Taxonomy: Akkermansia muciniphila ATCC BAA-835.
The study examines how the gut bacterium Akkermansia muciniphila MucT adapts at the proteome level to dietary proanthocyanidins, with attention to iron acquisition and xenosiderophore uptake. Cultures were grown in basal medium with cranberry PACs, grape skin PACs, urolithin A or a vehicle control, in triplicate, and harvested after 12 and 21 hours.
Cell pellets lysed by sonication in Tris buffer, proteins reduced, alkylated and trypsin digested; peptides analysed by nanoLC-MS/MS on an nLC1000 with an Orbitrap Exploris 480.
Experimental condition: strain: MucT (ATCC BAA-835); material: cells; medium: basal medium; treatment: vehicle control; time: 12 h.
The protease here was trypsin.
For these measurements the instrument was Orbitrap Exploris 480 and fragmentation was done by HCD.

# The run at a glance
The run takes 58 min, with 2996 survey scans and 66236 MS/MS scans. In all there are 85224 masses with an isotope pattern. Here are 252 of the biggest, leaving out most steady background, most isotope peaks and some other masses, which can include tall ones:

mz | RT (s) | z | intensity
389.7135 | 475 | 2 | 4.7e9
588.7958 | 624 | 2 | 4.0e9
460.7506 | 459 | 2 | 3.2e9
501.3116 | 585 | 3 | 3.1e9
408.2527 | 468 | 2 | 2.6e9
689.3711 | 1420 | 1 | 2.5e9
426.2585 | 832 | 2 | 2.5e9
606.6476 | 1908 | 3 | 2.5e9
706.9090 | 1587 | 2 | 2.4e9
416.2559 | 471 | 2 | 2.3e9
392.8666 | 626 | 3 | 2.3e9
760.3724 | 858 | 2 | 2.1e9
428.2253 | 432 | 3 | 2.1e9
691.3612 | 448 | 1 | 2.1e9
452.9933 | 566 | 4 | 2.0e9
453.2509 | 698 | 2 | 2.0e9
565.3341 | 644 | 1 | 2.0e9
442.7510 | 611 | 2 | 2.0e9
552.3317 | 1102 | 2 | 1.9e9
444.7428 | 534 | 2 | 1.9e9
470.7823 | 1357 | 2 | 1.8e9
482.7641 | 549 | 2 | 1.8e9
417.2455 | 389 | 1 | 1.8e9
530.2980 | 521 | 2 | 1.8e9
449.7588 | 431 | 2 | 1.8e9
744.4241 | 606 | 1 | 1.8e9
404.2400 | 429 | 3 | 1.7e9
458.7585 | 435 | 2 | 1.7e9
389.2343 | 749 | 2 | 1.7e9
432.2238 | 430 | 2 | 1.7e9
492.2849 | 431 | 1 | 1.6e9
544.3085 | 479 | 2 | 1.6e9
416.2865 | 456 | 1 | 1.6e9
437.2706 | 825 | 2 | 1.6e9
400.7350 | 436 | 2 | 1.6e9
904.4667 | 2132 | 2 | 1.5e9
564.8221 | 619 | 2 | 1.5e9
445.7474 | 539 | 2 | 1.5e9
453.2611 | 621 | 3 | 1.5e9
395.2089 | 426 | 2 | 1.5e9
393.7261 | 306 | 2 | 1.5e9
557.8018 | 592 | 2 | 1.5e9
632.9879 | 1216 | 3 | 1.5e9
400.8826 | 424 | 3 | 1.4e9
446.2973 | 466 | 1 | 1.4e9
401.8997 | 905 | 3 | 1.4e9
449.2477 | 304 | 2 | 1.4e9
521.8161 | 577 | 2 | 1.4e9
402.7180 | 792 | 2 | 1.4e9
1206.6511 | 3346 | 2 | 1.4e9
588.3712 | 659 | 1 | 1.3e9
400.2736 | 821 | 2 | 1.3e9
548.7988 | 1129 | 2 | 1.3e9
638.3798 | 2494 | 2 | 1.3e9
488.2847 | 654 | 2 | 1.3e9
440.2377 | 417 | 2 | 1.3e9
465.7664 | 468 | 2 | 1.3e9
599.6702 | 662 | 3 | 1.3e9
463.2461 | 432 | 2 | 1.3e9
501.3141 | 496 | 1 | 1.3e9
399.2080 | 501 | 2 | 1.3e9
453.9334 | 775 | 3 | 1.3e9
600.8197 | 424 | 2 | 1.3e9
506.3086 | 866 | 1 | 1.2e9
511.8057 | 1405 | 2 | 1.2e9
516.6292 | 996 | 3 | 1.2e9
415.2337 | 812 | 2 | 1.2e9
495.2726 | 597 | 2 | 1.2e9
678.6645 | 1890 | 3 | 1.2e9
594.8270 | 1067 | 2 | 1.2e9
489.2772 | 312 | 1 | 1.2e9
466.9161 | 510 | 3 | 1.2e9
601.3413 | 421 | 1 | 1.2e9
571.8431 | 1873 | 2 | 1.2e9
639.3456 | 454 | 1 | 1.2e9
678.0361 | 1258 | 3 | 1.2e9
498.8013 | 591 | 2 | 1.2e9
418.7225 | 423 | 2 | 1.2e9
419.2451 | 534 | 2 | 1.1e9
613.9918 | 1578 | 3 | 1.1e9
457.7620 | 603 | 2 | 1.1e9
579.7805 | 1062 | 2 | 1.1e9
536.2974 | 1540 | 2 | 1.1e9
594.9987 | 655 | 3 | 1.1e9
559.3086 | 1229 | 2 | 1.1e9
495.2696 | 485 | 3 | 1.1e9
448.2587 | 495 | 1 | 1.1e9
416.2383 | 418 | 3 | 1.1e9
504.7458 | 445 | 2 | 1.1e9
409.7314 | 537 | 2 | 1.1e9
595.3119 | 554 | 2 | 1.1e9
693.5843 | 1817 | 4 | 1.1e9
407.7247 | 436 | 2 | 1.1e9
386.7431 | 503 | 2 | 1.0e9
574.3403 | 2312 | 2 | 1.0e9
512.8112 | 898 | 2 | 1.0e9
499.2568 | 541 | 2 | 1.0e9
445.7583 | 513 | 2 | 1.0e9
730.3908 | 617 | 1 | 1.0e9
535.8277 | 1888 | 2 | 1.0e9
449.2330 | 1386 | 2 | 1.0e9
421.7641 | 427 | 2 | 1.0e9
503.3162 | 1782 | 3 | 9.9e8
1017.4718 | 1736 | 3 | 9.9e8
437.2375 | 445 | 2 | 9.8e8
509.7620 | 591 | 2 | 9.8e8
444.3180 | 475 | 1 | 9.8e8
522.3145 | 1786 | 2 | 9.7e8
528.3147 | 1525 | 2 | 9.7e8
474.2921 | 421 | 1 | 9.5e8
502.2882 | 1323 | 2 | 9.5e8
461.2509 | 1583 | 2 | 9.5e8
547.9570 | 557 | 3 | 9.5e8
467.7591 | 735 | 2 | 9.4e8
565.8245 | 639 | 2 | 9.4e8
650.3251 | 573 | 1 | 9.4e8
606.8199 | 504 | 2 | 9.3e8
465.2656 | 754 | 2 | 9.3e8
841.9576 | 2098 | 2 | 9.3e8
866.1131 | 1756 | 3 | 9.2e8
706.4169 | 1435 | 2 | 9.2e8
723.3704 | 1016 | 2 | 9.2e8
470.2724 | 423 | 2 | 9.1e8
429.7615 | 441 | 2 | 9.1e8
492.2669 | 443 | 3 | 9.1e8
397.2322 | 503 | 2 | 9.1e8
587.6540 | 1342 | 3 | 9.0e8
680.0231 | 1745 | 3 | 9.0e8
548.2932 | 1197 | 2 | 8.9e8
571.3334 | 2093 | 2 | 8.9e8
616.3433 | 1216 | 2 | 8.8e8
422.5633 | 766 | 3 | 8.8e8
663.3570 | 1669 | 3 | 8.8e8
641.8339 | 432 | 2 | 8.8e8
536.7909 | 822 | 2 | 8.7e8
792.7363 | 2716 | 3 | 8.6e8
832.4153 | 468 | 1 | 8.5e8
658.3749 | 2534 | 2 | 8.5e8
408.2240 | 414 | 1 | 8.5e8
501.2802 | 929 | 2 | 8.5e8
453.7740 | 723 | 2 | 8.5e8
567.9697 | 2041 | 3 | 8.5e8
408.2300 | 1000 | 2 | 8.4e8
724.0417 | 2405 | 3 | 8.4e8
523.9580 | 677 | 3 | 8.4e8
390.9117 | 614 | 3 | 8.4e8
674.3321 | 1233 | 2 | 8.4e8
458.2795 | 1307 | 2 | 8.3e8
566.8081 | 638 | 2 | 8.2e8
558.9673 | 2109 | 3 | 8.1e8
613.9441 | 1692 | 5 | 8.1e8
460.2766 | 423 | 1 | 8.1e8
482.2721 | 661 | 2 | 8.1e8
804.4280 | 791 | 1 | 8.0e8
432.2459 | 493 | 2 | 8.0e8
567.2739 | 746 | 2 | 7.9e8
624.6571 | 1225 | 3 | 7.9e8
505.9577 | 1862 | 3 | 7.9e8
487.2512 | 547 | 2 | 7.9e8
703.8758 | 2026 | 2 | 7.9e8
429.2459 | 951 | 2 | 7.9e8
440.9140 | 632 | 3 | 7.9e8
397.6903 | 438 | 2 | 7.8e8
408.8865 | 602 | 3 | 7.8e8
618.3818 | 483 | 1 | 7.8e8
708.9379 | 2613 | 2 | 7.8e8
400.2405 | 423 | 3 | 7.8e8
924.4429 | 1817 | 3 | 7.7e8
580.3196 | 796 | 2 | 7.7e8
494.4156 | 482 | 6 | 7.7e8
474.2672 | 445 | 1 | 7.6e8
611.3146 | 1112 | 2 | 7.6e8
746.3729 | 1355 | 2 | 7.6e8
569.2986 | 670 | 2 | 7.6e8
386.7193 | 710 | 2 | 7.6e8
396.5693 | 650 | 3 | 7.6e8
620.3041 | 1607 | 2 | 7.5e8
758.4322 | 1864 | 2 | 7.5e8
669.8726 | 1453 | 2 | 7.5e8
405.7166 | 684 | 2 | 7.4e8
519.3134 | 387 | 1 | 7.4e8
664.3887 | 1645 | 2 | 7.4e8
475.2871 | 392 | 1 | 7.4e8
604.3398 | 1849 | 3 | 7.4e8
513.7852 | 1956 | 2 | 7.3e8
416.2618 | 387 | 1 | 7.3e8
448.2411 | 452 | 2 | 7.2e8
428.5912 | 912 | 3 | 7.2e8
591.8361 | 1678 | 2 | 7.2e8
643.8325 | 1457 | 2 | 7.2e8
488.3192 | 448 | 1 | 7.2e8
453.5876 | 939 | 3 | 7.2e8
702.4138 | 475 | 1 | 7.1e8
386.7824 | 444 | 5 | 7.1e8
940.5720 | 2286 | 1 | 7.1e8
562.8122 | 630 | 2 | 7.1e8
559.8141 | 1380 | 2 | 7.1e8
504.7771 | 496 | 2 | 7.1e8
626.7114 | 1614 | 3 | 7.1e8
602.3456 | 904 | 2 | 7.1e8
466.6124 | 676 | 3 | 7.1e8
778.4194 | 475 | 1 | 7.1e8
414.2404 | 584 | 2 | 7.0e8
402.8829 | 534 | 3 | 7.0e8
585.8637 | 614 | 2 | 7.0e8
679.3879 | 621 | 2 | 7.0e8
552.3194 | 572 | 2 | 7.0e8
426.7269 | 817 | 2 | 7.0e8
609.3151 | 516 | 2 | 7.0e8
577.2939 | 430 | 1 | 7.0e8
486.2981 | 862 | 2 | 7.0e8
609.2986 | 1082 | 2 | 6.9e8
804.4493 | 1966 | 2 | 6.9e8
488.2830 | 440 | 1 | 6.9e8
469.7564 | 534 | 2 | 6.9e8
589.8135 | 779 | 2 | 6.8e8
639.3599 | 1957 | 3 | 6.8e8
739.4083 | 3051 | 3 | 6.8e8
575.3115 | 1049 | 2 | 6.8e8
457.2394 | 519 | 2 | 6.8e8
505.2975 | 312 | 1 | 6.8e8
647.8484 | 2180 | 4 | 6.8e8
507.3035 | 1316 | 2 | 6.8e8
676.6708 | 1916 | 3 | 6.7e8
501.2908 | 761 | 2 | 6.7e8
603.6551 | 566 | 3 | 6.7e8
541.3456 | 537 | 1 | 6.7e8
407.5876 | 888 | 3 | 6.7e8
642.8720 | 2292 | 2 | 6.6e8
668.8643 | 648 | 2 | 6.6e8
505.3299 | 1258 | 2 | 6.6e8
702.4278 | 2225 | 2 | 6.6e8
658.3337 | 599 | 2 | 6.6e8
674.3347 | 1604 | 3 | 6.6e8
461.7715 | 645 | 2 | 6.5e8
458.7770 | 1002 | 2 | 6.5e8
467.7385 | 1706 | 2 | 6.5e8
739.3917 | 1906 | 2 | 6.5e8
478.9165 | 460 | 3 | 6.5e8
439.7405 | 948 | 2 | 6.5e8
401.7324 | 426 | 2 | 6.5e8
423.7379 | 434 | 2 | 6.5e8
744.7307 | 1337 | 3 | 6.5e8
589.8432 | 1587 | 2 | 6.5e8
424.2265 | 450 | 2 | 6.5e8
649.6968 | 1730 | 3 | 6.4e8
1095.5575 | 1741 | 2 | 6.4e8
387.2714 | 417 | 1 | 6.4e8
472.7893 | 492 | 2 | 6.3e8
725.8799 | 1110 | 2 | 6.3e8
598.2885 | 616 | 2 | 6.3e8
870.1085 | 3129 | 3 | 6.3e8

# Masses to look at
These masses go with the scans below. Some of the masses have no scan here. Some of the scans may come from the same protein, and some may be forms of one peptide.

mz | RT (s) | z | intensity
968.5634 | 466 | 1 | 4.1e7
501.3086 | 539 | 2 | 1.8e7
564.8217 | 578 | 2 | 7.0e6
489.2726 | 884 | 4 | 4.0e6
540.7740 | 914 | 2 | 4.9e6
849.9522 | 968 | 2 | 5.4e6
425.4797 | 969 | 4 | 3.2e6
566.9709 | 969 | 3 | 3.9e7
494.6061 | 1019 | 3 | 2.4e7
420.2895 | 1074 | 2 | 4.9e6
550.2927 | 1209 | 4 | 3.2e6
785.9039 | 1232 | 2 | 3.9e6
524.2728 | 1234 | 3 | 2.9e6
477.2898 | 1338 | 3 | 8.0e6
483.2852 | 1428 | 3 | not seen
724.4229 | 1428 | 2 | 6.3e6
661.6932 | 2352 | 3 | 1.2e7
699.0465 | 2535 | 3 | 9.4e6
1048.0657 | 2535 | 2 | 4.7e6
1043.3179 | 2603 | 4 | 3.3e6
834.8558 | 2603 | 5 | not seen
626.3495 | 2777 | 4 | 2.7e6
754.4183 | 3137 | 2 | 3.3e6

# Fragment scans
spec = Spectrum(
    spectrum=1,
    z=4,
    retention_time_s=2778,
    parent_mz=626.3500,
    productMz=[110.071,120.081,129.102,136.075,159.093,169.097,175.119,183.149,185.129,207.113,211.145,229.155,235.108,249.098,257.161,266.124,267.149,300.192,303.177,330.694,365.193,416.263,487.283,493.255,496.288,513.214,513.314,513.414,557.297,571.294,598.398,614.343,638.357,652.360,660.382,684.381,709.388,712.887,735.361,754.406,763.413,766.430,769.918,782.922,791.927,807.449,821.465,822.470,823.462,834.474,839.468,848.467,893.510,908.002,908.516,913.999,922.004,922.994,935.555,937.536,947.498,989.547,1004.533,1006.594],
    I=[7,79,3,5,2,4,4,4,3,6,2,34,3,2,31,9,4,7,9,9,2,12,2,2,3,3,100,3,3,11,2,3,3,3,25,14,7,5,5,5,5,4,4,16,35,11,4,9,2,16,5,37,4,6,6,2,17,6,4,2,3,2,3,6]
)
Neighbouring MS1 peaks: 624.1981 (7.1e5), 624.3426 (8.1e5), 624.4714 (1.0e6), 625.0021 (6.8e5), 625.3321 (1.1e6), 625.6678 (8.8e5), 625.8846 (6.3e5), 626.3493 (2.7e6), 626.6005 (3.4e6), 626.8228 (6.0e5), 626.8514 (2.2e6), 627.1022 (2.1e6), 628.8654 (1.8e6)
ID: HQVQGAGGLVGHLLGTGLFFPLAGR (99%)
Explained peaks: y1 at 175.119 | y3 at 303.177 | y4 at 416.263 | y5 at 513.314 | y5 2+ at 257.161 | y6 at 660.382 | y6 2+ at 330.694 | y7 at 807.449 | b2 at 266.124 | b3 at 365.193 | b4 at 493.255 | b8 at 735.361 | b10 at 947.498 | b11 at 1004.533 | b12 2+ at 571.294 | b14 2+ at 684.381 | b15 2+ at 712.887 | b16 2+ at 763.413 | b17 2+ at 791.927 | b18 2+ at 848.467 | b19 2+ at 922.004 | y5-NH3 at 496.288 | y15-NH3 2+ at 769.918 | b2-NH3 at 249.098 | b16-H2O 2+ at 754.406 | b17-H2O 2+ at 782.922 | b18-H2O 2+ at 839.468 | int(PL-CO) at 183.149 | int(LA) at 185.129 | int(PL) at 211.145 | H immonium at 110.071 | F immonium at 120.081

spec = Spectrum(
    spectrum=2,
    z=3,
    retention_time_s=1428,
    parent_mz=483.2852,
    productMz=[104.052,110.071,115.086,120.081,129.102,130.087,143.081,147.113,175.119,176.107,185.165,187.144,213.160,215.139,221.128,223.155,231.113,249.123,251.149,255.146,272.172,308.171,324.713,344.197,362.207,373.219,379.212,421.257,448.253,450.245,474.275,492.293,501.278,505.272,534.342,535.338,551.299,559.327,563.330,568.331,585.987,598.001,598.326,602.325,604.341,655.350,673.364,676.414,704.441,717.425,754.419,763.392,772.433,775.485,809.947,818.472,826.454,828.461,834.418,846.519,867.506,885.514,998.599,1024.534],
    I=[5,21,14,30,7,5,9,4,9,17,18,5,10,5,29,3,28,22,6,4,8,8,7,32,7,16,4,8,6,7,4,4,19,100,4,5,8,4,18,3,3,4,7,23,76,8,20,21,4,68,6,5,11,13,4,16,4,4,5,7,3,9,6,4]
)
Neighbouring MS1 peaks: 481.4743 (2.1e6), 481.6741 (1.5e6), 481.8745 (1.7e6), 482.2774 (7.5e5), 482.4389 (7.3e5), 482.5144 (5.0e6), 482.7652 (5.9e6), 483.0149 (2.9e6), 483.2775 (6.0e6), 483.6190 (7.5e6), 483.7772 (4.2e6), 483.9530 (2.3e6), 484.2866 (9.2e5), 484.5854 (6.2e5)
ID: AAGIHLIVATQTPR (99%)
Explained peaks: y1 at 175.119 | y2 at 272.172 | y3 at 373.219 | y4 at 501.278 | y5 at 602.325 | y6 at 673.364 | y7 at 772.433 | y8 at 885.514 | y9 at 998.599 | y10 2+ at 568.331 | b2 at 143.081 | b5 at 450.245 | b6 at 563.330 | b7 at 676.414 | b8 at 775.485 | b9 at 846.519 | y2-NH3 at 255.146 | y6-H2O at 655.350 | y7-H2O at 754.419 | y8-H2O at 867.506 | y10-H2O 2+ at 559.327 | a2 at 115.086 | a6 at 535.338 | int(GIH) at 308.171 | int(AGIH) at 379.212 | int(GIHL) at 421.257 | H immonium at 110.071
Likely co-fragmented peptide: FTLVGATTR [z=2] - b2 at 249.123 | b3 at 362.207 | y4 at 448.253 | y5 at 505.272 | y6 at 604.341 | y7 at 717.425 | y8 at 818.472

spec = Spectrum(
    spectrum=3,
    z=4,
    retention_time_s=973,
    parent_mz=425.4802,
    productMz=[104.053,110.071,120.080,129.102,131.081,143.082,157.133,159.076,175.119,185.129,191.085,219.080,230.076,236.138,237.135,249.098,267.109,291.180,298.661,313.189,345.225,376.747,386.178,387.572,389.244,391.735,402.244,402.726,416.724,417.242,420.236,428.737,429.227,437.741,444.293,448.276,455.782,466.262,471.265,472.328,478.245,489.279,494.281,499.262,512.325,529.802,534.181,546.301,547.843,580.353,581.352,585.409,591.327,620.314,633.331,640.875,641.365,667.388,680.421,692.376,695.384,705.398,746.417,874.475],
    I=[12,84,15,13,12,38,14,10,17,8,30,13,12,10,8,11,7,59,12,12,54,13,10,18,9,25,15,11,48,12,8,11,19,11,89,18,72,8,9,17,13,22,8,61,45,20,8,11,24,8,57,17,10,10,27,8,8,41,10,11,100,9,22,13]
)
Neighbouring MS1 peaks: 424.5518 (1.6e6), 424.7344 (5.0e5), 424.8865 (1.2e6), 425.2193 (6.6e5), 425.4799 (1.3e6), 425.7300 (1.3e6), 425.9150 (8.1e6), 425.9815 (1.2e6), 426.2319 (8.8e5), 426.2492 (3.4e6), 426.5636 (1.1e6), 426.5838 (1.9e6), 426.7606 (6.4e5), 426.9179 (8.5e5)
ID: ASMEDAALSAPRPVRK (99%)
Explained peaks: y6 2+ at 376.747 | y8 2+ at 455.782 | y9 2+ at 512.325 | y10 2+ at 547.843 | y11 3+ at 389.244 | y12 2+ at 640.875 | y13 2+ at 705.398 | b2 at 159.076 | b5 at 534.181 | y1-H2O at 129.102 | a2 at 131.081 | M immonium at 104.053
Likely co-fragmented peptide: DRNIPVHVIGR [z=3] - y1 at 175.119 | y3 at 345.225 | b3 at 386.178 | y4 at 444.293 | b4 at 499.262 | y5 at 581.352 | y6 at 680.421 | b6 at 695.384

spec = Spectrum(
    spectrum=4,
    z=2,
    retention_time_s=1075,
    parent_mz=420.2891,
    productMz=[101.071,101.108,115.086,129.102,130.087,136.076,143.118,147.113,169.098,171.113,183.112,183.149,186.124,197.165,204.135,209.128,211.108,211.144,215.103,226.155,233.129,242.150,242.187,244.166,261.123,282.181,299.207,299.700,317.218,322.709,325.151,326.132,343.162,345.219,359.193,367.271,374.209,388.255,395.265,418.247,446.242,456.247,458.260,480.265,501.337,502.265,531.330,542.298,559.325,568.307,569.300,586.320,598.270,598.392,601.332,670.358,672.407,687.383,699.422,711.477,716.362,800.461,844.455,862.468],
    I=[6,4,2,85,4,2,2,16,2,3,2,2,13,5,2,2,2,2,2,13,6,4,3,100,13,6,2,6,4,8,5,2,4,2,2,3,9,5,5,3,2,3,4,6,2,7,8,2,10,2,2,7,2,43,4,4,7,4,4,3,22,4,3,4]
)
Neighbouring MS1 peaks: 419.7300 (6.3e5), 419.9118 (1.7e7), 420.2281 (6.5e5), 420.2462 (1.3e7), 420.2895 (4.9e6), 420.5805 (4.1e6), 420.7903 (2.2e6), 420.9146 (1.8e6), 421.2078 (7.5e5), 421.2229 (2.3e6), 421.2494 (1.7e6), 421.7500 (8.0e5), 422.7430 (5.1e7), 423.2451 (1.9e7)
ID: KIPLALGK (99%)
Explained peaks: y1 at 147.113 | y2 at 204.135 | y3 at 317.218 | y4 at 388.255 | y5 at 501.337 | y6 at 598.392 | y6 2+ at 299.700 | y7 at 711.477 | b2 at 242.187 | y1-H2O at 129.102 | y1-NH3 at 130.087 | y2-H2O at 186.124 | a1 at 101.108
Likely co-fragmented peptide: IGKPYIQVDPK [z=3] - b2 at 171.113 | y2 at 244.166 | b3 at 299.207 | y3 at 359.193 | y4 at 458.260 | b5 at 559.325 | y5 at 586.320 | b6 at 672.407 | b7 at 800.461 | y7 at 862.468

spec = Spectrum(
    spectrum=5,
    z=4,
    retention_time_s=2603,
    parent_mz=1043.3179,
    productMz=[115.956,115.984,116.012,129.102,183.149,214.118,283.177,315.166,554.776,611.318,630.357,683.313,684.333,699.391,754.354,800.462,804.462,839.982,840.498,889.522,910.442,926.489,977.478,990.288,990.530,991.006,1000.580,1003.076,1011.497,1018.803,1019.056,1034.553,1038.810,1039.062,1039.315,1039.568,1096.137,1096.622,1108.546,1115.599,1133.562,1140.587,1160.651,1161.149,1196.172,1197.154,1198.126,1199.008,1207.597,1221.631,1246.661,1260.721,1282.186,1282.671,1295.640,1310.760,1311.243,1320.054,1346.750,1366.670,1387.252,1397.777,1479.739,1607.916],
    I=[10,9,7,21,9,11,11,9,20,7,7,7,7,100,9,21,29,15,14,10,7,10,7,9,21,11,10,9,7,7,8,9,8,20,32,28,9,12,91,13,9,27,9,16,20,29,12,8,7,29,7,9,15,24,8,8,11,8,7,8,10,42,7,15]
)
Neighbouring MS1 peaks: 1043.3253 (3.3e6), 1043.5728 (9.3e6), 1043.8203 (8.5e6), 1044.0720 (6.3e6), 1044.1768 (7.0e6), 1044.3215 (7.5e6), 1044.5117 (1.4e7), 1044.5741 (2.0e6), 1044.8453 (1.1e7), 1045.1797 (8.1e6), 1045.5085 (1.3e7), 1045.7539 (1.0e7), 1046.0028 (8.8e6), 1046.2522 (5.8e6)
ID: VNTFDQYAKDIALATKAESVNIVAPIPGKDTVGIEIVNR (99%)
Explained peaks: y5 at 630.357 | y7 at 800.462 | y9 at 1000.580 | y10 at 1115.599 | y13 at 1397.777 | y13 2+ at 699.391 | y15 at 1607.916 | y15 2+ at 804.462 | y16 2+ at 839.982 | y17 2+ at 889.522 | y19 2+ at 1003.076 | y21 2+ at 1096.137 | y22 2+ at 1160.651 | y23 2+ at 1196.172 | y25 2+ at 1310.760 | b2 at 214.118 | b3 at 315.166 | b11 at 1295.640 | b12 at 1366.670 | b13 at 1479.739 | b21 2+ at 1140.587 | b23 2+ at 1246.661 | b24 2+ at 1282.186 | b26 2+ at 1387.252 | parent-H2O 4+ at 1038.810 | parent-NH3 4+ at 1039.062 | int(PGK) at 283.177 | parent-NH3 4+ isotope at 1039.315 | parent-NH3 4+ 2nd isotope at 1039.568 | y22 2+ isotope at 1161.149

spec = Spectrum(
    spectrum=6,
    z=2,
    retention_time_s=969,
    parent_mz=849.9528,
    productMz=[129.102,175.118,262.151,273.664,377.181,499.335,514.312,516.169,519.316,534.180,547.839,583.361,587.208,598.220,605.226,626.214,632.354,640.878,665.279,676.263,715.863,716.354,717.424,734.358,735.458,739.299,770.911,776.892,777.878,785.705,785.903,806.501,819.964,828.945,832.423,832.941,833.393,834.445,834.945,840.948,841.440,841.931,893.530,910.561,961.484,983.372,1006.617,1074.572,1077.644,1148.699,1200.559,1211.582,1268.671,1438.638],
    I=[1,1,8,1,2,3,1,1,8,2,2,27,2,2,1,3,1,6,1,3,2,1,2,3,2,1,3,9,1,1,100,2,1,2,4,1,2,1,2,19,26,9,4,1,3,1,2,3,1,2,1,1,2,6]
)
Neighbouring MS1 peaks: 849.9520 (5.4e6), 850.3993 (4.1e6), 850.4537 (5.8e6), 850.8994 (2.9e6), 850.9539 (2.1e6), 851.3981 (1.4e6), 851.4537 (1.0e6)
Same neutral mass as scan 3, in a different charge state and at about the same time. The peaks in common include that scan's b5, y10 2+ and y12 2+.
ID: ASMEDAALSAPRPVRK (99%)
Explained peaks: y4 at 499.335 | y8 at 910.561 | y10 2+ at 547.839 | y11 2+ at 583.361 | y12 2+ at 640.878 | y14 2+ at 770.911 | b5 at 534.180 | b6 at 605.226 | b7 at 676.263 | b12 at 1200.559 | b15 2+ at 776.892 | y1-H2O at 129.102 | y6-NH3 at 735.458 | y7-NH3 at 806.501 | y8-NH3 at 893.530 | y9-NH3 at 1006.617 | y10-NH3 at 1077.644 | y11-NH3 at 1148.699 | y12-NH3 2+ at 632.354 | b5-H2O at 516.169 | b6-H2O at 587.208 | parent-H2O 2+ at 840.948 | parent-NH3 2+ at 841.440

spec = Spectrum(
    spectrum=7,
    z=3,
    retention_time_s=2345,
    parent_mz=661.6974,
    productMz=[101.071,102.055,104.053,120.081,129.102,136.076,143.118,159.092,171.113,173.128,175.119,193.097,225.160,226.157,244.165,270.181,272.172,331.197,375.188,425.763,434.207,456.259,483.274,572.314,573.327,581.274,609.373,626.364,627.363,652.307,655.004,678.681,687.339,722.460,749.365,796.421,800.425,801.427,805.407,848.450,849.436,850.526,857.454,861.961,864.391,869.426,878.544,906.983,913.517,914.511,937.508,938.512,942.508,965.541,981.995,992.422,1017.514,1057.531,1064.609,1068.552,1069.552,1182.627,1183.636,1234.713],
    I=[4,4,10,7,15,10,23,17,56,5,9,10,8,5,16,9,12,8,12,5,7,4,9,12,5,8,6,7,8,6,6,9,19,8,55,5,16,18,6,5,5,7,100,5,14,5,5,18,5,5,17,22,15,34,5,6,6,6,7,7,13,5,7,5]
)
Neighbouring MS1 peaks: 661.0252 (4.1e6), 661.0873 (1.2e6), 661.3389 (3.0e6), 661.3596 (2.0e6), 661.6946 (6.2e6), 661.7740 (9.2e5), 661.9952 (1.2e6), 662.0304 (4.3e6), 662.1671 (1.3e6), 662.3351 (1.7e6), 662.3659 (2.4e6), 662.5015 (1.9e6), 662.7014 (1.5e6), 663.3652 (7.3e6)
ID: VAVPLRELLQDPAFCSPK (99%)
Explained peaks: y2 at 244.165 | y3 at 331.197 | y4 at 434.207 | y5 at 581.274 | y6 at 652.307 | y7 at 749.365 | y7 2+ at 375.188 | y8 at 864.391 | y15 2+ at 857.454 | y16 2+ at 906.983 | y17 2+ at 942.508 | b2 at 171.113 | b3 at 270.181 | b8 at 878.544 | b11 at 1234.713 | y1-H2O at 129.102 | y2-H2O at 226.157 | y15-H2O 2+ at 848.450 | a2 at 143.118 | int(PLREL) at 609.373 | int(PLRELL) at 722.460 | Q immonium at 101.071 | E immonium at 102.055 | F immonium at 120.081
Likely co-fragmented peptide: RGIEIGPVDMLIDSNVPR [z=3] - y1 at 175.119 | y2 at 272.172 | b4 at 456.259 | y5 at 572.314 | b6 at 626.364 | y6 at 687.339 | y7 at 800.425 | b9 at 937.508 | b10 at 1068.552

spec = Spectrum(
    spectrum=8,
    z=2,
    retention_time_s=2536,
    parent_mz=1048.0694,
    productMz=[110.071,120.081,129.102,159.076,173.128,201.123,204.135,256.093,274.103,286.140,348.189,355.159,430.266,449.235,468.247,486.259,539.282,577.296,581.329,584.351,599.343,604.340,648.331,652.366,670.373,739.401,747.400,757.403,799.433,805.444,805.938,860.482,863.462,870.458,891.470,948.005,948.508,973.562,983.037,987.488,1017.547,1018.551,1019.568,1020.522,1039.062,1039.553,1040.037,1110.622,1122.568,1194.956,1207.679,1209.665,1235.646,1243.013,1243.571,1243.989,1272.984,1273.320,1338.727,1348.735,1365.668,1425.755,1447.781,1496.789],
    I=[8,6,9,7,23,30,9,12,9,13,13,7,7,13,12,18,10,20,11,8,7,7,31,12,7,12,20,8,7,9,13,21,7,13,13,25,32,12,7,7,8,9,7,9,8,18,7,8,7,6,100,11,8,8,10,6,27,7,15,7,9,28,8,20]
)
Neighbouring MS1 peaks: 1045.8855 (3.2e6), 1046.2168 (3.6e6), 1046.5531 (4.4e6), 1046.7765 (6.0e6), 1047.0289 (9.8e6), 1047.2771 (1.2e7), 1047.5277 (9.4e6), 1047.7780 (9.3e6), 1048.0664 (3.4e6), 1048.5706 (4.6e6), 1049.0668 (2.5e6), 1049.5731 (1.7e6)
ID: TVIGDLASMPHLLVAGATGSGK (99%)
Explained peaks: y2 at 204.135 | y4 at 348.189 | y5 at 449.235 | y7 at 577.296 | y8 at 648.331 | y9 at 747.400 | y10 at 860.482 | y11 at 973.562 | y12 at 1110.622 | y13 at 1207.679 | y13 2+ at 604.340 | y14 at 1338.727 | y15 at 1425.755 | y16 at 1496.789 | y17 2+ at 805.444 | y19 2+ at 891.470 | y20 2+ at 948.005 | b2 at 201.123 | b5 at 486.259 | b6 at 599.343 | b7 at 670.373 | b8 at 757.403 | b11 at 1122.568 | b12 at 1235.646 | b13 at 1348.735 | b14 at 1447.781 | y1-H2O at 129.102 | b5-H2O at 468.247 | b6-H2O at 581.329 | b7-H2O at 652.366 | b8-H2O at 739.401 | a2 at 173.128 | parent-H2O 2+ at 1039.062 | parent-NH3 2+ at 1039.553 | int(AS) at 159.076 | int(IGD) at 286.140 | H immonium at 110.071 | y17 2+ isotope at 805.938 | y20 2+ isotope at 948.508

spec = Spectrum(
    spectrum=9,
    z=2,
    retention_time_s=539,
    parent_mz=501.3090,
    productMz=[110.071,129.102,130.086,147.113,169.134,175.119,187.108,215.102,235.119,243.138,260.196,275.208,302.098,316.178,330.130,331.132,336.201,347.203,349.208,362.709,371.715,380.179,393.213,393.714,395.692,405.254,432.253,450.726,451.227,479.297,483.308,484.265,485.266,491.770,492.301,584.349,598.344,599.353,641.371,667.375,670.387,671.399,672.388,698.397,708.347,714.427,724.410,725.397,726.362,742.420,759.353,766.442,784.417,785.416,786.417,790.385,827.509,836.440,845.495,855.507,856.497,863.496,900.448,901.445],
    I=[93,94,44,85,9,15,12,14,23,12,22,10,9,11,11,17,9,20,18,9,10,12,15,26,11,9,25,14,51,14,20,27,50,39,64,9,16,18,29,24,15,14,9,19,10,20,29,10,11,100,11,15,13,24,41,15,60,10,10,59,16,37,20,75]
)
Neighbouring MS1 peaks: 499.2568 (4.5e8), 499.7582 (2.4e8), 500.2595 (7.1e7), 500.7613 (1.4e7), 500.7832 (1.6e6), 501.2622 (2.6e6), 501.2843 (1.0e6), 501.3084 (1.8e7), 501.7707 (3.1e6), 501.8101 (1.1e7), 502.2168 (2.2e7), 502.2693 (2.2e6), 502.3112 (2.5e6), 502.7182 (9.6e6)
ID: RQVVTGTIK (99%)
Explained peaks: y1 at 147.113 | y2 at 260.196 | y8 at 845.495 | b4 at 483.308 | b5 at 584.349 | b6 at 641.371 | b7 at 742.420 | b7 2+ at 371.715 | b8 at 855.507 | y1-H2O at 129.102 | y1-NH3 at 130.086 | y8-H2O at 827.509 | b7-H2O at 724.410 | b7-NH3 at 725.397 | b7-H2O 2+ at 362.709 | a7 at 714.427 | parent-H2O 2+ at 492.301

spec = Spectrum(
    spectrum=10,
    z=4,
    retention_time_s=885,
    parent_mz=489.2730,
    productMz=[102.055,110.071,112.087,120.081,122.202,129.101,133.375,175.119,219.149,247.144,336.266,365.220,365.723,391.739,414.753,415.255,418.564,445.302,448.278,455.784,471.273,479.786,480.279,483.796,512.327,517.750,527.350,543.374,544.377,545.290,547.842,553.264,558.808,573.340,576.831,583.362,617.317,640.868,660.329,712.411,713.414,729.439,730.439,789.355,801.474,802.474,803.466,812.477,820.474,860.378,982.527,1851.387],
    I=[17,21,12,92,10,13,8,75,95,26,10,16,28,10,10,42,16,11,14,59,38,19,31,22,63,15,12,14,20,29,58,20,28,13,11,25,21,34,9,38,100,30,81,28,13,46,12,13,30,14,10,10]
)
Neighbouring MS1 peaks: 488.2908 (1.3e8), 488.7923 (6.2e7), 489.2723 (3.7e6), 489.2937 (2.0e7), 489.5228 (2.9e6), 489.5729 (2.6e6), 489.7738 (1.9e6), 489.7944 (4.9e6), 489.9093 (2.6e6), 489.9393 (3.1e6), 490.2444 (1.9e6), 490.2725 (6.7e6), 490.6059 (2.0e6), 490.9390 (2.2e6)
Relative to scan 3, the neutral mass is about 255.17 Da heavier. The peaks in common include that scan's y8 2+, y9 2+, y10 2+ and y12 2+. Moved by the same mass: that scan's b5 to 789.355 (b7 here).
ID: VRASMEDAALSAPRPVRK (90%)
Explained peaks: y5 3+ at 219.149 | y8 2+ at 455.784 | y9 2+ at 512.327 | y10 2+ at 547.842 | y11 2+ at 583.362 | y12 2+ at 640.868 | b5 at 545.290 | b7 at 789.355 | b8 at 860.378 | y1-H2O at 129.101 | b2-NH3 2+ at 120.081 | E immonium at 102.055 | R-NH3 immonium at 112.087

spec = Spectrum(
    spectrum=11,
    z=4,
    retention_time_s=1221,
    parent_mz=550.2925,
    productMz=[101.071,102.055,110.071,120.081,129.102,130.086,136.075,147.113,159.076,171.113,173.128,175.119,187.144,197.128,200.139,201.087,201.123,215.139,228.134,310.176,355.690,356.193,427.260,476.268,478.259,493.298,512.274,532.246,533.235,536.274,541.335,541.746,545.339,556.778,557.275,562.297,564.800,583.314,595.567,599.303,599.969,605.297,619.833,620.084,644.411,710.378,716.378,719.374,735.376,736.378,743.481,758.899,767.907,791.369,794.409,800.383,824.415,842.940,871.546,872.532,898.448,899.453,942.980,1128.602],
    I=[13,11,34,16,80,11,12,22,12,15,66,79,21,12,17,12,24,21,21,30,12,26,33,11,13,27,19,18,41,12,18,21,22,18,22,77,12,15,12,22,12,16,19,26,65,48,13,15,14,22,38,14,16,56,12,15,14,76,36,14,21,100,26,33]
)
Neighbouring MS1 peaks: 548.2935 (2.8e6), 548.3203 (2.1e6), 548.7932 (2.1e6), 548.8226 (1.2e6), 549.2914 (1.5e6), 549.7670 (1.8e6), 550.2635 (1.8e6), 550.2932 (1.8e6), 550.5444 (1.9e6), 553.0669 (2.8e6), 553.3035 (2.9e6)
ID: ITVAEPAEMKPAPKEQPFSK (99%)
Explained peaks: y1 at 147.113 | y4 at 478.259 | y6 at 735.376 | y10 at 1128.602 | y10 2+ at 564.800 | y13 2+ at 758.899 | y14 2+ at 794.409 | y15 2+ at 842.940 | y15 3+ at 562.297 | y17 2+ at 942.980 | b2 at 215.139 | b12 2+ at 619.833 | y1-H2O at 129.102 | y1-NH3 at 130.086 | y16-H2O 2+ at 898.448 | b2-H2O at 197.128 | a2 at 187.144 | int(PAEMK) at 557.275 | Q immonium at 101.071 | E immonium at 102.055 | F immonium at 120.081

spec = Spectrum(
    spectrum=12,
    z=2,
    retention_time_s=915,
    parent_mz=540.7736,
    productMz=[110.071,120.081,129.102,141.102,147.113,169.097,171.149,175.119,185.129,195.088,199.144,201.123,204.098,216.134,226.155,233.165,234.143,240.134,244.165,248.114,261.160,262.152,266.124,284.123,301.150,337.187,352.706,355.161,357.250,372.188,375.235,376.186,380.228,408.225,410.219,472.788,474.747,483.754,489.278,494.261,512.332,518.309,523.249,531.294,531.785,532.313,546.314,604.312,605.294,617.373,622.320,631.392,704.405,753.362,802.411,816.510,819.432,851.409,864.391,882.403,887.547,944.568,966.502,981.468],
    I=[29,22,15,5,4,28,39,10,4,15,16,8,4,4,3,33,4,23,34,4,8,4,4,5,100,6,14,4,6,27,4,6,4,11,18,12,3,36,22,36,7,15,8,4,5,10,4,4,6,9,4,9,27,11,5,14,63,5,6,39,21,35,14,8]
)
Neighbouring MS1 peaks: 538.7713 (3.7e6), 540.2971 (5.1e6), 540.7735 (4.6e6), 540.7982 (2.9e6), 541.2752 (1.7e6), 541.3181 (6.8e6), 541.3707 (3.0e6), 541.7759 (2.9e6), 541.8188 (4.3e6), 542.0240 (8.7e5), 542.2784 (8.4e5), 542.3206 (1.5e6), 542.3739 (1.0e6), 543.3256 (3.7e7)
ID: VVEMQPYSK (99%)
Explained peaks: y1 at 147.113 | y2 at 234.143 | y4 at 494.261 | y5 at 622.320 | y6 at 753.362 | y7 at 882.403 | y8 at 981.468 | b2 at 199.144 | y1-H2O at 129.102 | y2-H2O at 216.134 | y5-H2O at 604.312 | y5-NH3 at 605.294 | y7-H2O at 864.391 | a2 at 171.149
Likely co-fragmented peptide: LFDSKNLSR [z=2] - y1 at 175.119 | b2 at 261.160 | y2 at 262.152 | y3 at 375.235 | b3 at 376.186 | y4 at 489.278 | y5 at 617.373 | y6 at 704.405 | y7 at 819.432 | y8 at 966.502

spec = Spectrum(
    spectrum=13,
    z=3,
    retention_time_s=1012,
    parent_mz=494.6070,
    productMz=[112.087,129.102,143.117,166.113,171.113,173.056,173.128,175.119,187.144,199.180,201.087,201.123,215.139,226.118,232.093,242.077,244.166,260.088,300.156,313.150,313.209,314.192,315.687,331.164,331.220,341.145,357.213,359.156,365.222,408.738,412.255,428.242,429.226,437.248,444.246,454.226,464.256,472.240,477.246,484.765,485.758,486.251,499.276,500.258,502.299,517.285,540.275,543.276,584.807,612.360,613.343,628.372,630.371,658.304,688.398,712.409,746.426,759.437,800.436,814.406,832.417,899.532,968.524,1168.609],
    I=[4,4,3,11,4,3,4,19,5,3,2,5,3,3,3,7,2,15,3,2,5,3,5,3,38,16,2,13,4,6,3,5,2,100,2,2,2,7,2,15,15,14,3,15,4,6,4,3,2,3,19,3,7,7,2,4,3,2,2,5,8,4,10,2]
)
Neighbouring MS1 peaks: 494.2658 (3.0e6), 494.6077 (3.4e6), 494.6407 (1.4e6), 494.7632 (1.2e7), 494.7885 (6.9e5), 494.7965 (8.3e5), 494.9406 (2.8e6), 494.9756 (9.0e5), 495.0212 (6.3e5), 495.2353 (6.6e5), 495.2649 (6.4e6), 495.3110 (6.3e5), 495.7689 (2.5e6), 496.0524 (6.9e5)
Compared with scan 11, this peptide measures about 716.34 Da lighter. The peaks in common include that scan's b2. Moved by the same mass, divided by the ion's charge: that scan's y10 to 412.255 (y4 here), y15 2+ to 484.765 (y9 2+ here), y17 2+ to 584.807 (y11 2+ here).
ID: ITVAEPAEMKPAPK (90%)
Explained peaks: y2 at 244.166 | y4 at 412.255 | y7 at 800.436 | y9 at 968.524 | y9 2+ at 484.765 | y11 at 1168.609 | y11 2+ at 584.807 | b2 at 215.139 | y1-H2O at 129.102 | a2 at 187.144

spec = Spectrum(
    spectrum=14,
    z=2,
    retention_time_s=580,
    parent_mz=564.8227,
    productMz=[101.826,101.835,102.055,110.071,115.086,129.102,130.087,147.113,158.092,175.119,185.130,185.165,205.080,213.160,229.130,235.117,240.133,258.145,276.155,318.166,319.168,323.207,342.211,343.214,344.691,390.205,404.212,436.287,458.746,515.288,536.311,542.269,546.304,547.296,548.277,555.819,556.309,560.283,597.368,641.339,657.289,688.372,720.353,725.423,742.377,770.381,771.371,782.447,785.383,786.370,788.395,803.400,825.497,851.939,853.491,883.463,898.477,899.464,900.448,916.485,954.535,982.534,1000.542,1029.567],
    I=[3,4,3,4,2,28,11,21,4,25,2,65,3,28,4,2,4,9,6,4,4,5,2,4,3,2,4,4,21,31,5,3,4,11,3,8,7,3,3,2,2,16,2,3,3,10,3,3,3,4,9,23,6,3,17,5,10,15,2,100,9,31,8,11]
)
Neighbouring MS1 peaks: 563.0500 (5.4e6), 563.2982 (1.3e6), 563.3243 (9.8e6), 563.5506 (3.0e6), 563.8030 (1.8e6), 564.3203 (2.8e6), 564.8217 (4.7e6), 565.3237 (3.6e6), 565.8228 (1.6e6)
ID: VILDRQGAEK (99%)
Explained peaks: y1 at 147.113 | y2 at 276.155 | y4 at 404.212 | y6 at 688.372 | y6 2+ at 344.691 | y7 at 803.400 | y8 at 916.485 | y8 2+ at 458.746 | y9 at 1029.567 | y9 2+ at 515.288 | b2 at 213.160 | b5 at 597.368 | b6 at 725.423 | b7 at 782.447 | b8 at 853.491 | b9 at 982.534 | y1-H2O at 129.102 | y1-NH3 at 130.087 | y2-H2O at 258.145 | y7-H2O at 785.383 | y7-NH3 at 786.370 | y8-H2O at 898.477 | y8-NH3 at 899.464 | a2 at 185.165 | a8 at 825.497 | a9 at 954.535 | parent-H2O 2+ at 555.819 | parent-NH3 2+ at 556.309 | E immonium at 102.055

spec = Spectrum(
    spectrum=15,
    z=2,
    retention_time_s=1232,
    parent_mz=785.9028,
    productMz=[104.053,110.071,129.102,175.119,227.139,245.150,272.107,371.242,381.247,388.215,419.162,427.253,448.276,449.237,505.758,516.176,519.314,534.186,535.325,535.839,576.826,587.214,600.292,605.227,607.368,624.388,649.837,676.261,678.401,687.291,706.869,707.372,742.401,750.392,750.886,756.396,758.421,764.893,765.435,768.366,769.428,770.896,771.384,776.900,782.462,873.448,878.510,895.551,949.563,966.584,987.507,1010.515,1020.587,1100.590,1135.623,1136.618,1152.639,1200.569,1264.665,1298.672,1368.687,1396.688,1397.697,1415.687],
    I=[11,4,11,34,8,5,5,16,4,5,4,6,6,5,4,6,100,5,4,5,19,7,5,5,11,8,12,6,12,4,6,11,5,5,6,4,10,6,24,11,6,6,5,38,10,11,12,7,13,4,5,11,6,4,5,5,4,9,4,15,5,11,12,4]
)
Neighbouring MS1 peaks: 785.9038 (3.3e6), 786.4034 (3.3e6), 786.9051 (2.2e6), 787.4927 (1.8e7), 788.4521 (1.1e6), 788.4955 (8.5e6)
Relative to scan 6, this peptide measures about 128.10 Da lighter. The peaks in common include that scan's b5, b6, b7 and b12. Moved by the same mass, divided by the ion's charge: scan 6's y4 to 371.242 (y3 here), y8 to 782.462 (y7 here), y11 2+ to 519.314 (y10 2+ here), y12 2+ to 576.826 (y11 2+ here), y14 2+ to 706.869 (y13 2+ here).
ID: ASMEDAALSAPRPVR (99%)
Explained peaks: y1 at 175.119 | y3 at 371.242 | y5 at 624.388 | y7 at 782.462 | y8 at 895.551 | y8 2+ at 448.276 | y9 at 966.584 | y10 2+ at 519.314 | y11 at 1152.639 | y11 2+ at 576.826 | y13 2+ at 706.869 | y14 2+ at 750.392 | b4 at 419.162 | b5 at 534.186 | b6 at 605.227 | b7 at 676.261 | b12 at 1200.569 | b14 at 1396.688 | y5-NH3 at 607.368 | y6-NH3 at 678.401 | y7-NH3 at 765.435 | y9-NH3 at 949.563 | y10-NH3 at 1020.587 | y11-NH3 at 1135.623 | y12-NH3 at 1264.665 | b3-H2O at 272.107 | b5-H2O at 516.176 | b6-H2O at 587.214 | a14 at 1368.687 | parent-H2O 2+ at 776.900 | M immonium at 104.053 | y13 2+ isotope at 707.372 | y11-NH3 isotope at 1136.618 | b14 isotope at 1397.697

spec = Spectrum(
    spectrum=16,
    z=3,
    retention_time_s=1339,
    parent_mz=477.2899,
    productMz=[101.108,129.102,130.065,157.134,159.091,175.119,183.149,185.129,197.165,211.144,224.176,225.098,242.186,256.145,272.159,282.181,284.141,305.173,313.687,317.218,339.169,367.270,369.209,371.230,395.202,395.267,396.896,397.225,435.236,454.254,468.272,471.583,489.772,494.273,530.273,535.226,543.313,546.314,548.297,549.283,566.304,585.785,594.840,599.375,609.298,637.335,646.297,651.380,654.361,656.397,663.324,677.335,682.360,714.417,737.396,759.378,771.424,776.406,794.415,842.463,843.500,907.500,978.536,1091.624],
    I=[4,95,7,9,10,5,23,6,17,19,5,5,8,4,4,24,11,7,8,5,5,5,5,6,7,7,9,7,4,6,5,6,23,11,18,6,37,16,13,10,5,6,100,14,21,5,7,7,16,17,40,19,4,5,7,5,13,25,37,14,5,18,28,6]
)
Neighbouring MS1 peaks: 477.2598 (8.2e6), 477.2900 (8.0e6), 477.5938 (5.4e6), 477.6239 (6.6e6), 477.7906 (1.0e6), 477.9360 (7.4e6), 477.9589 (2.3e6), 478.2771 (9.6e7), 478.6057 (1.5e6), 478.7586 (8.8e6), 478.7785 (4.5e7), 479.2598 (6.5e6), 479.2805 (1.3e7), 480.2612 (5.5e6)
Against scan 4, the neutral mass is about 590.28 Da heavier. Recurring here: scan 4's b2. Moved by the same mass: that scan's y1 to 737.396 (y6 here), y2 to 794.415 (y7 here), y3 to 907.500 (y8 here), y4 to 978.536 (y9 here), y5 to 1091.624 (y10 here).
ID: KIPLALGKDVYGR (99%)
Explained peaks: y1 at 175.119 | y3 at 395.202 | y4 at 494.273 | y5 at 609.298 | y6 at 737.396 | y7 at 794.415 | y8 at 907.500 | y8 2+ at 454.254 | y9 at 978.536 | y9 2+ at 489.772 | y10 at 1091.624 | y10 2+ at 546.314 | y11 2+ at 594.840 | y11 3+ at 396.896 | y12 2+ at 651.380 | b2 at 242.186 | y7-H2O at 776.406 | b2-H2O at 224.176 | a1 at 101.108 | int(PLA) at 282.181 | int(IPLA) at 395.267
Likely co-fragmented peptide: KLEPWIDNMRK [z=3] - b3 at 371.230 | y4 at 548.297 | b5 at 654.361 | y5 at 663.324

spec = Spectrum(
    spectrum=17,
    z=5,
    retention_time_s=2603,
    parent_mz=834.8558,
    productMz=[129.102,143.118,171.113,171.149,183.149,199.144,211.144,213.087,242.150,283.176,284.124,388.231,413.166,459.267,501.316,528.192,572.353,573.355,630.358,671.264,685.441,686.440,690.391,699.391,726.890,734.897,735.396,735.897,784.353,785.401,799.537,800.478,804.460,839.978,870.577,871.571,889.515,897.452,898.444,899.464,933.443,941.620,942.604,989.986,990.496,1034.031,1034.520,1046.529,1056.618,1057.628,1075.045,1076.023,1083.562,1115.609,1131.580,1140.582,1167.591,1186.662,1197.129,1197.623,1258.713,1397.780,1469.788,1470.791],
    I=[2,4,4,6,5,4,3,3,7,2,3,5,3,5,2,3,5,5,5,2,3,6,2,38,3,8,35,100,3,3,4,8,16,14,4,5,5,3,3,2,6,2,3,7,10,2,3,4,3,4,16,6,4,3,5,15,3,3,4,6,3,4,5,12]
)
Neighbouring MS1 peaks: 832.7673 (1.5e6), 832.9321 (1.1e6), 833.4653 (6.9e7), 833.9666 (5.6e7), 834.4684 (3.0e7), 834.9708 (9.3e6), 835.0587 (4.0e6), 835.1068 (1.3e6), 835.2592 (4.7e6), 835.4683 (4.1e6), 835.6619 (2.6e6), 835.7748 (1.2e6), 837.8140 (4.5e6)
The same neutral mass as scan 5, in a different charge state and at about the same time. Recurring here: that scan's b21 2+, y5, y10, y13, y13 2+, y15 2+, y16 2+ and y17 2+.
ID: VNTFDQYAKDIALATKAESVNIVAPIPGKDTVGIEIVNR (90%)
Explained peaks: y3 at 388.231 | y4 at 501.316 | y5 at 630.358 | y10 at 1115.609 | y13 at 1397.780 | y13 2+ at 699.391 | y15 2+ at 804.460 | y16 2+ at 839.978 | y17 2+ at 889.515 | b19 2+ at 1034.031 | b20 2+ at 1083.562 | b21 2+ at 1140.582 | b22 2+ at 1197.129 | y13-H2O 2+ at 690.391 | b20-NH3 2+ at 1075.045 | b21-H2O 2+ at 1131.580 | int(PGK) at 283.176 | b22 2+ isotope at 1197.623

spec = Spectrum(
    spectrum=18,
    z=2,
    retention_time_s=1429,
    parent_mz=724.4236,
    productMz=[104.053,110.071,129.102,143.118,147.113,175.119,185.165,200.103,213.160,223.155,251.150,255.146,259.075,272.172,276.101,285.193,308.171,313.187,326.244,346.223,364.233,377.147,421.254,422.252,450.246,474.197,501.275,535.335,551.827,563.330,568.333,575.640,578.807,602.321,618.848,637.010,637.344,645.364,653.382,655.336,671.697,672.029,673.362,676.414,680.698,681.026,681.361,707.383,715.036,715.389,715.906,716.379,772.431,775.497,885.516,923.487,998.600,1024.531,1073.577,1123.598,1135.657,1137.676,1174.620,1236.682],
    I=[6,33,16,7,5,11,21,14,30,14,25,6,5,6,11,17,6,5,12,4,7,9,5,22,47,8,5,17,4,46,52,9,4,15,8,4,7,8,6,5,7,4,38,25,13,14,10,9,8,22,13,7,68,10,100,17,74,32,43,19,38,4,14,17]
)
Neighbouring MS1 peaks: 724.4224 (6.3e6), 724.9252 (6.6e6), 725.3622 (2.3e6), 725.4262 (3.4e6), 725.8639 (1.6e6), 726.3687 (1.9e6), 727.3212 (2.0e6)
Same neutral mass as scan 2, at another charge and at about the same time. Recurring here: that scan's y2, y4, y5, y6, y7, y8, y9 and y10 2+.
ID: AAGIHLIVATQTPR (99%)
Explained peaks: y1 at 175.119 | y2 at 272.172 | y4 at 501.275 | y5 at 602.321 | y6 at 673.362 | y7 at 772.431 | y8 at 885.516 | y9 at 998.600 | y10 at 1135.657 | y10 2+ at 568.333 | y12 2+ at 653.382 | b3 at 200.103 | b4 at 313.187 | b5 at 450.246 | b6 at 563.330 | b7 at 676.414 | y2-NH3 at 255.146 | a4 at 285.193 | a5 at 422.252 | a6 at 535.335 | parent-NH3 2+ at 715.906 | int(IV-CO) at 185.165 | int(IV) at 213.160 | int(IH-CO) at 223.155 | int(IH) at 251.150 | int(GIH) at 308.171 | int(LIV) at 326.244 | int(IHL) at 364.233 | int(GIHL) at 421.254 | H immonium at 110.071

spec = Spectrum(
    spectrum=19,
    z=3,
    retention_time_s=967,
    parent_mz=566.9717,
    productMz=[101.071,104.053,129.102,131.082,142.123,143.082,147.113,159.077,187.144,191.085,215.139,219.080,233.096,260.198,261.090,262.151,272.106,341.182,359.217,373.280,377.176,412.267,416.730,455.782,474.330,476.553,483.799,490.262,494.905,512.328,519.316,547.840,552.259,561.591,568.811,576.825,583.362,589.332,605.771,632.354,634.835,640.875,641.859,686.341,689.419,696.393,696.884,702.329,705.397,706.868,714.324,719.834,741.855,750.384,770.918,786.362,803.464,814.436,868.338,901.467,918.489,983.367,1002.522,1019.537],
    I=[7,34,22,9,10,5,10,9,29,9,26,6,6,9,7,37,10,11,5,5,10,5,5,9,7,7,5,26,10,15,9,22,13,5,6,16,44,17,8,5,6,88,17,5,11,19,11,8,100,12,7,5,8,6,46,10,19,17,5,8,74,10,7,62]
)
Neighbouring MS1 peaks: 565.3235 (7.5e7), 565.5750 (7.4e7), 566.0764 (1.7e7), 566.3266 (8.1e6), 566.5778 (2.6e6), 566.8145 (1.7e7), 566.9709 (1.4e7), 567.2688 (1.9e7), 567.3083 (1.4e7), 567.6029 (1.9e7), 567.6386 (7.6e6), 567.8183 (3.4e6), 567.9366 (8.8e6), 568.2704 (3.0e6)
Same neutral mass as scan 3, in a different charge state and at about the same time. Recurring here: scan 3's b2, y8 2+, y9 2+, y10 2+, y12 2+ and y13 2+.
ID: ASMEDAALSAPRPVRK (99%)
Explained peaks: y1 at 147.113 | y7 2+ at 412.267 | y8 2+ at 455.782 | y9 2+ at 512.328 | y10 2+ at 547.840 | y11 2+ at 583.362 | y12 2+ at 640.875 | y13 2+ at 705.397 | y14 2+ at 770.918 | y15 2+ at 814.436 | b2 at 159.077 | y1-H2O at 129.102 | y13-H2O 2+ at 696.393 | y13-NH3 2+ at 696.884 | b3-H2O at 272.106 | a2 at 131.082 | int(AA) at 143.082 | int(SM-CO) at 191.085 | int(SM) at 219.080 | int(ME-CO) at 233.096 | int(ME) at 261.090 | M immonium at 104.053

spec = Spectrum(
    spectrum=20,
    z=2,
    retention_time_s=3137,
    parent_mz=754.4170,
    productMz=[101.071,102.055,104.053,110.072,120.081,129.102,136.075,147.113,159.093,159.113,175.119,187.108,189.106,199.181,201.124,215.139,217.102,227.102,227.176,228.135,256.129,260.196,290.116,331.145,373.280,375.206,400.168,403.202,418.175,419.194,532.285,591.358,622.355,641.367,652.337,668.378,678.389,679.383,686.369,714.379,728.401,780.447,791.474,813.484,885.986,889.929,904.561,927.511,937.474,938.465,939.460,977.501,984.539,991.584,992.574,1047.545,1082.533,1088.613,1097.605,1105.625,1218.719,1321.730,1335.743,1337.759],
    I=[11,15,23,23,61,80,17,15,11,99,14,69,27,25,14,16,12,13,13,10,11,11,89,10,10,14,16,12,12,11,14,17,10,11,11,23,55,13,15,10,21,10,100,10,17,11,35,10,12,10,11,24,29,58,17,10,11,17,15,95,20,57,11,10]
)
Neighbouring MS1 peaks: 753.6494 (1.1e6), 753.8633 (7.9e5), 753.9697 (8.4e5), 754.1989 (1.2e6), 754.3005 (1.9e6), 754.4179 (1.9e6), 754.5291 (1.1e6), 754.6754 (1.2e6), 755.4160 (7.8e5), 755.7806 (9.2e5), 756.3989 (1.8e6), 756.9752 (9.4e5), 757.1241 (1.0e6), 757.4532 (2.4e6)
ID: SVCINSIISSMLLK (99%)
Explained peaks: y1 at 147.113 | y2 at 260.196 | y3 at 373.280 | y5 at 591.358 | y6 at 678.389 | y7 at 791.474 | y8 at 904.561 | y9 at 991.584 | y10 at 1105.625 | y11 at 1218.719 | y12 at 1321.730 | b2 at 187.108 | b3 at 290.116 | b4 at 403.202 | y1-H2O at 129.102 | y10-NH3 at 1088.613 | a2 at 159.113 | a4 at 375.206 | int(CI-CO) at 189.106 | int(II-CO) at 199.181 | int(SI) at 201.124 | int(CI) at 217.102 | int(II) at 227.176 | int(IN) at 228.135 | int(CIN) at 331.145 | int(CINS) at 418.175 | int(ISSM) at 419.194 | M immonium at 104.053

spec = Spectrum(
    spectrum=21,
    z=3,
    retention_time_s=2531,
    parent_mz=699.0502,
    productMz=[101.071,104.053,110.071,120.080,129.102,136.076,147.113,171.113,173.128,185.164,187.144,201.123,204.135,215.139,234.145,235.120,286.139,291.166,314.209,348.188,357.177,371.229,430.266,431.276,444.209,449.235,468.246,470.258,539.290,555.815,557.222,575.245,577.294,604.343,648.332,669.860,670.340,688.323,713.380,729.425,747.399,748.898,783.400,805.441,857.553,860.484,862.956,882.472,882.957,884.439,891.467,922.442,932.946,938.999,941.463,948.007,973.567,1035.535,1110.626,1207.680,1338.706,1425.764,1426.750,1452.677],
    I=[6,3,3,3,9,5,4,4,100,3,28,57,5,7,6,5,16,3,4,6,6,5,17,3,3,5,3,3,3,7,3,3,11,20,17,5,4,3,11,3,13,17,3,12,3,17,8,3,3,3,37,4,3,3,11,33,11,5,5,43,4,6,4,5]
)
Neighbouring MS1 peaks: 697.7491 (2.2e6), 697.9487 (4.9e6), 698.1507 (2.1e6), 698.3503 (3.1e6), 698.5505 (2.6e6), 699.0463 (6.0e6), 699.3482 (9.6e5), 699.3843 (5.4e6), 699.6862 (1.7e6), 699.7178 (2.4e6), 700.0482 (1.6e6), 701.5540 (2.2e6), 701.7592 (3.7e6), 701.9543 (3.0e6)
Same neutral mass as scan 8, in a different charge state and at about the same time. The peaks in common include that scan's y11, y12, y13, y13 2+, y15, y17 2+, y19 2+ and y20 2+.
ID: TVIGDLASMPHLLVAGATGSGK (90%)
Explained peaks: y1 at 147.113 | y2 at 204.135 | y3 at 291.166 | y4 at 348.188 | y5 at 449.235 | y7 at 577.294 | y8 at 648.332 | y9 at 747.399 | y10 at 860.484 | y11 at 973.567 | y12 at 1110.626 | y12 2+ at 555.815 | y13 at 1207.680 | y13 2+ at 604.343 | y14 2+ at 669.860 | y15 at 1425.764 | y15 2+ at 713.380 | y16 2+ at 748.898 | y17 2+ at 805.441 | y18 2+ at 862.956 | y19 2+ at 891.467 | y20 2+ at 948.007 | b2 at 201.123 | b3 at 314.209 | b4 at 371.229 | y1-H2O at 129.102 | y19-NH3 2+ at 882.957 | y20-H2O 2+ at 938.999 | b5-H2O at 468.246 | a2 at 173.128 | int(IG) at 171.113 | int(PH) at 235.120 | int(IGD) at 286.139 | int(GDLA) at 357.177 | M immonium at 104.053 | H immonium at 110.071

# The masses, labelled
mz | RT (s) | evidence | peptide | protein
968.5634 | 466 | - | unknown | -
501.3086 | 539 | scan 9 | RQVVTGTIK | Cell divisionFtsK/SpoIIIE (B2UPB4)
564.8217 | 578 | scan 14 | VILDRQGAEK | Cell divisionFtsK/SpoIIIE (B2UPB4)
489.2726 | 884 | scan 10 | VRASMEDAALSAPRPVRK | Cell divisionFtsK/SpoIIIE (B2UPB4)
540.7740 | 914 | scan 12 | VVEMQPYSK | Cell divisionFtsK/SpoIIIE (B2UPB4)
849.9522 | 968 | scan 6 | ASMEDAALSAPRPVRK | Cell divisionFtsK/SpoIIIE (B2UPB4)
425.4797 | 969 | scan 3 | ASMEDAALSAPRPVRK | Cell divisionFtsK/SpoIIIE (B2UPB4)
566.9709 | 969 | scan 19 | ASMEDAALSAPRPVRK | Cell divisionFtsK/SpoIIIE (B2UPB4)
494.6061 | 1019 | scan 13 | ITVAEPAEMKPAPK | Cell divisionFtsK/SpoIIIE (B2UPB4)
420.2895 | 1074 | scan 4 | KIPLALGK | Cell divisionFtsK/SpoIIIE (B2UPB4)
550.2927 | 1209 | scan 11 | ITVAEPAEMKPAPKEQPFSK | Cell divisionFtsK/SpoIIIE (B2UPB4)
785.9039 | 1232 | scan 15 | ASMEDAALSAPRPVR | Cell divisionFtsK/SpoIIIE (B2UPB4)
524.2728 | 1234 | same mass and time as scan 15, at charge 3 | ASMEDAALSAPRPVR | Cell divisionFtsK/SpoIIIE (B2UPB4)
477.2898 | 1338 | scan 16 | KIPLALGKDVYGR | Cell divisionFtsK/SpoIIIE (B2UPB4)
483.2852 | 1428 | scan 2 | AAGIHLIVATQTPR | Cell divisionFtsK/SpoIIIE (B2UPB4)
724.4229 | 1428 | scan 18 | AAGIHLIVATQTPR | Cell divisionFtsK/SpoIIIE (B2UPB4)
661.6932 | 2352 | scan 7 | VAVPLRELLQDPAFCSPK | Cell divisionFtsK/SpoIIIE (B2UPB4)
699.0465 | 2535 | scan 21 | TVIGDLASMPHLLVAGATGSGK | Cell divisionFtsK/SpoIIIE (B2UPB4)
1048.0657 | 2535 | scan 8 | TVIGDLASMPHLLVAGATGSGK | Cell divisionFtsK/SpoIIIE (B2UPB4)
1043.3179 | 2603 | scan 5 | VNTFDQYAKDIALATKAESVNIVAPIPGKDTVGIEIVNR | Cell divisionFtsK/SpoIIIE (B2UPB4)
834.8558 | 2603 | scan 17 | VNTFDQYAKDIALATKAESVNIVAPIPGKDTVGIEIVNR | Cell divisionFtsK/SpoIIIE (B2UPB4)
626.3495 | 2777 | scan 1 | HQVQGAGGLVGHLLGTGLFFPLAGR | Cell divisionFtsK/SpoIIIE (B2UPB4)
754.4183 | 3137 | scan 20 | SVCINSIISSMLLK | Cell divisionFtsK/SpoIIIE (B2UPB4)

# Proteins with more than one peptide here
- Scans 1, 2, 3, 4, 5, 6, 7, 8, 9, 10, 11, 12, 13, 14, 15, 16, 17, 18, 19, 20 and 21: 16 peptides of Cell divisionFtsK/SpoIIIE (Amuc_2076, B2UPB4). These scans cover residues 118-142, 202-219, 273-292, 371-409, 412-429, 431-479, 494-502, 638-660 and 679-688 of its 818 residues.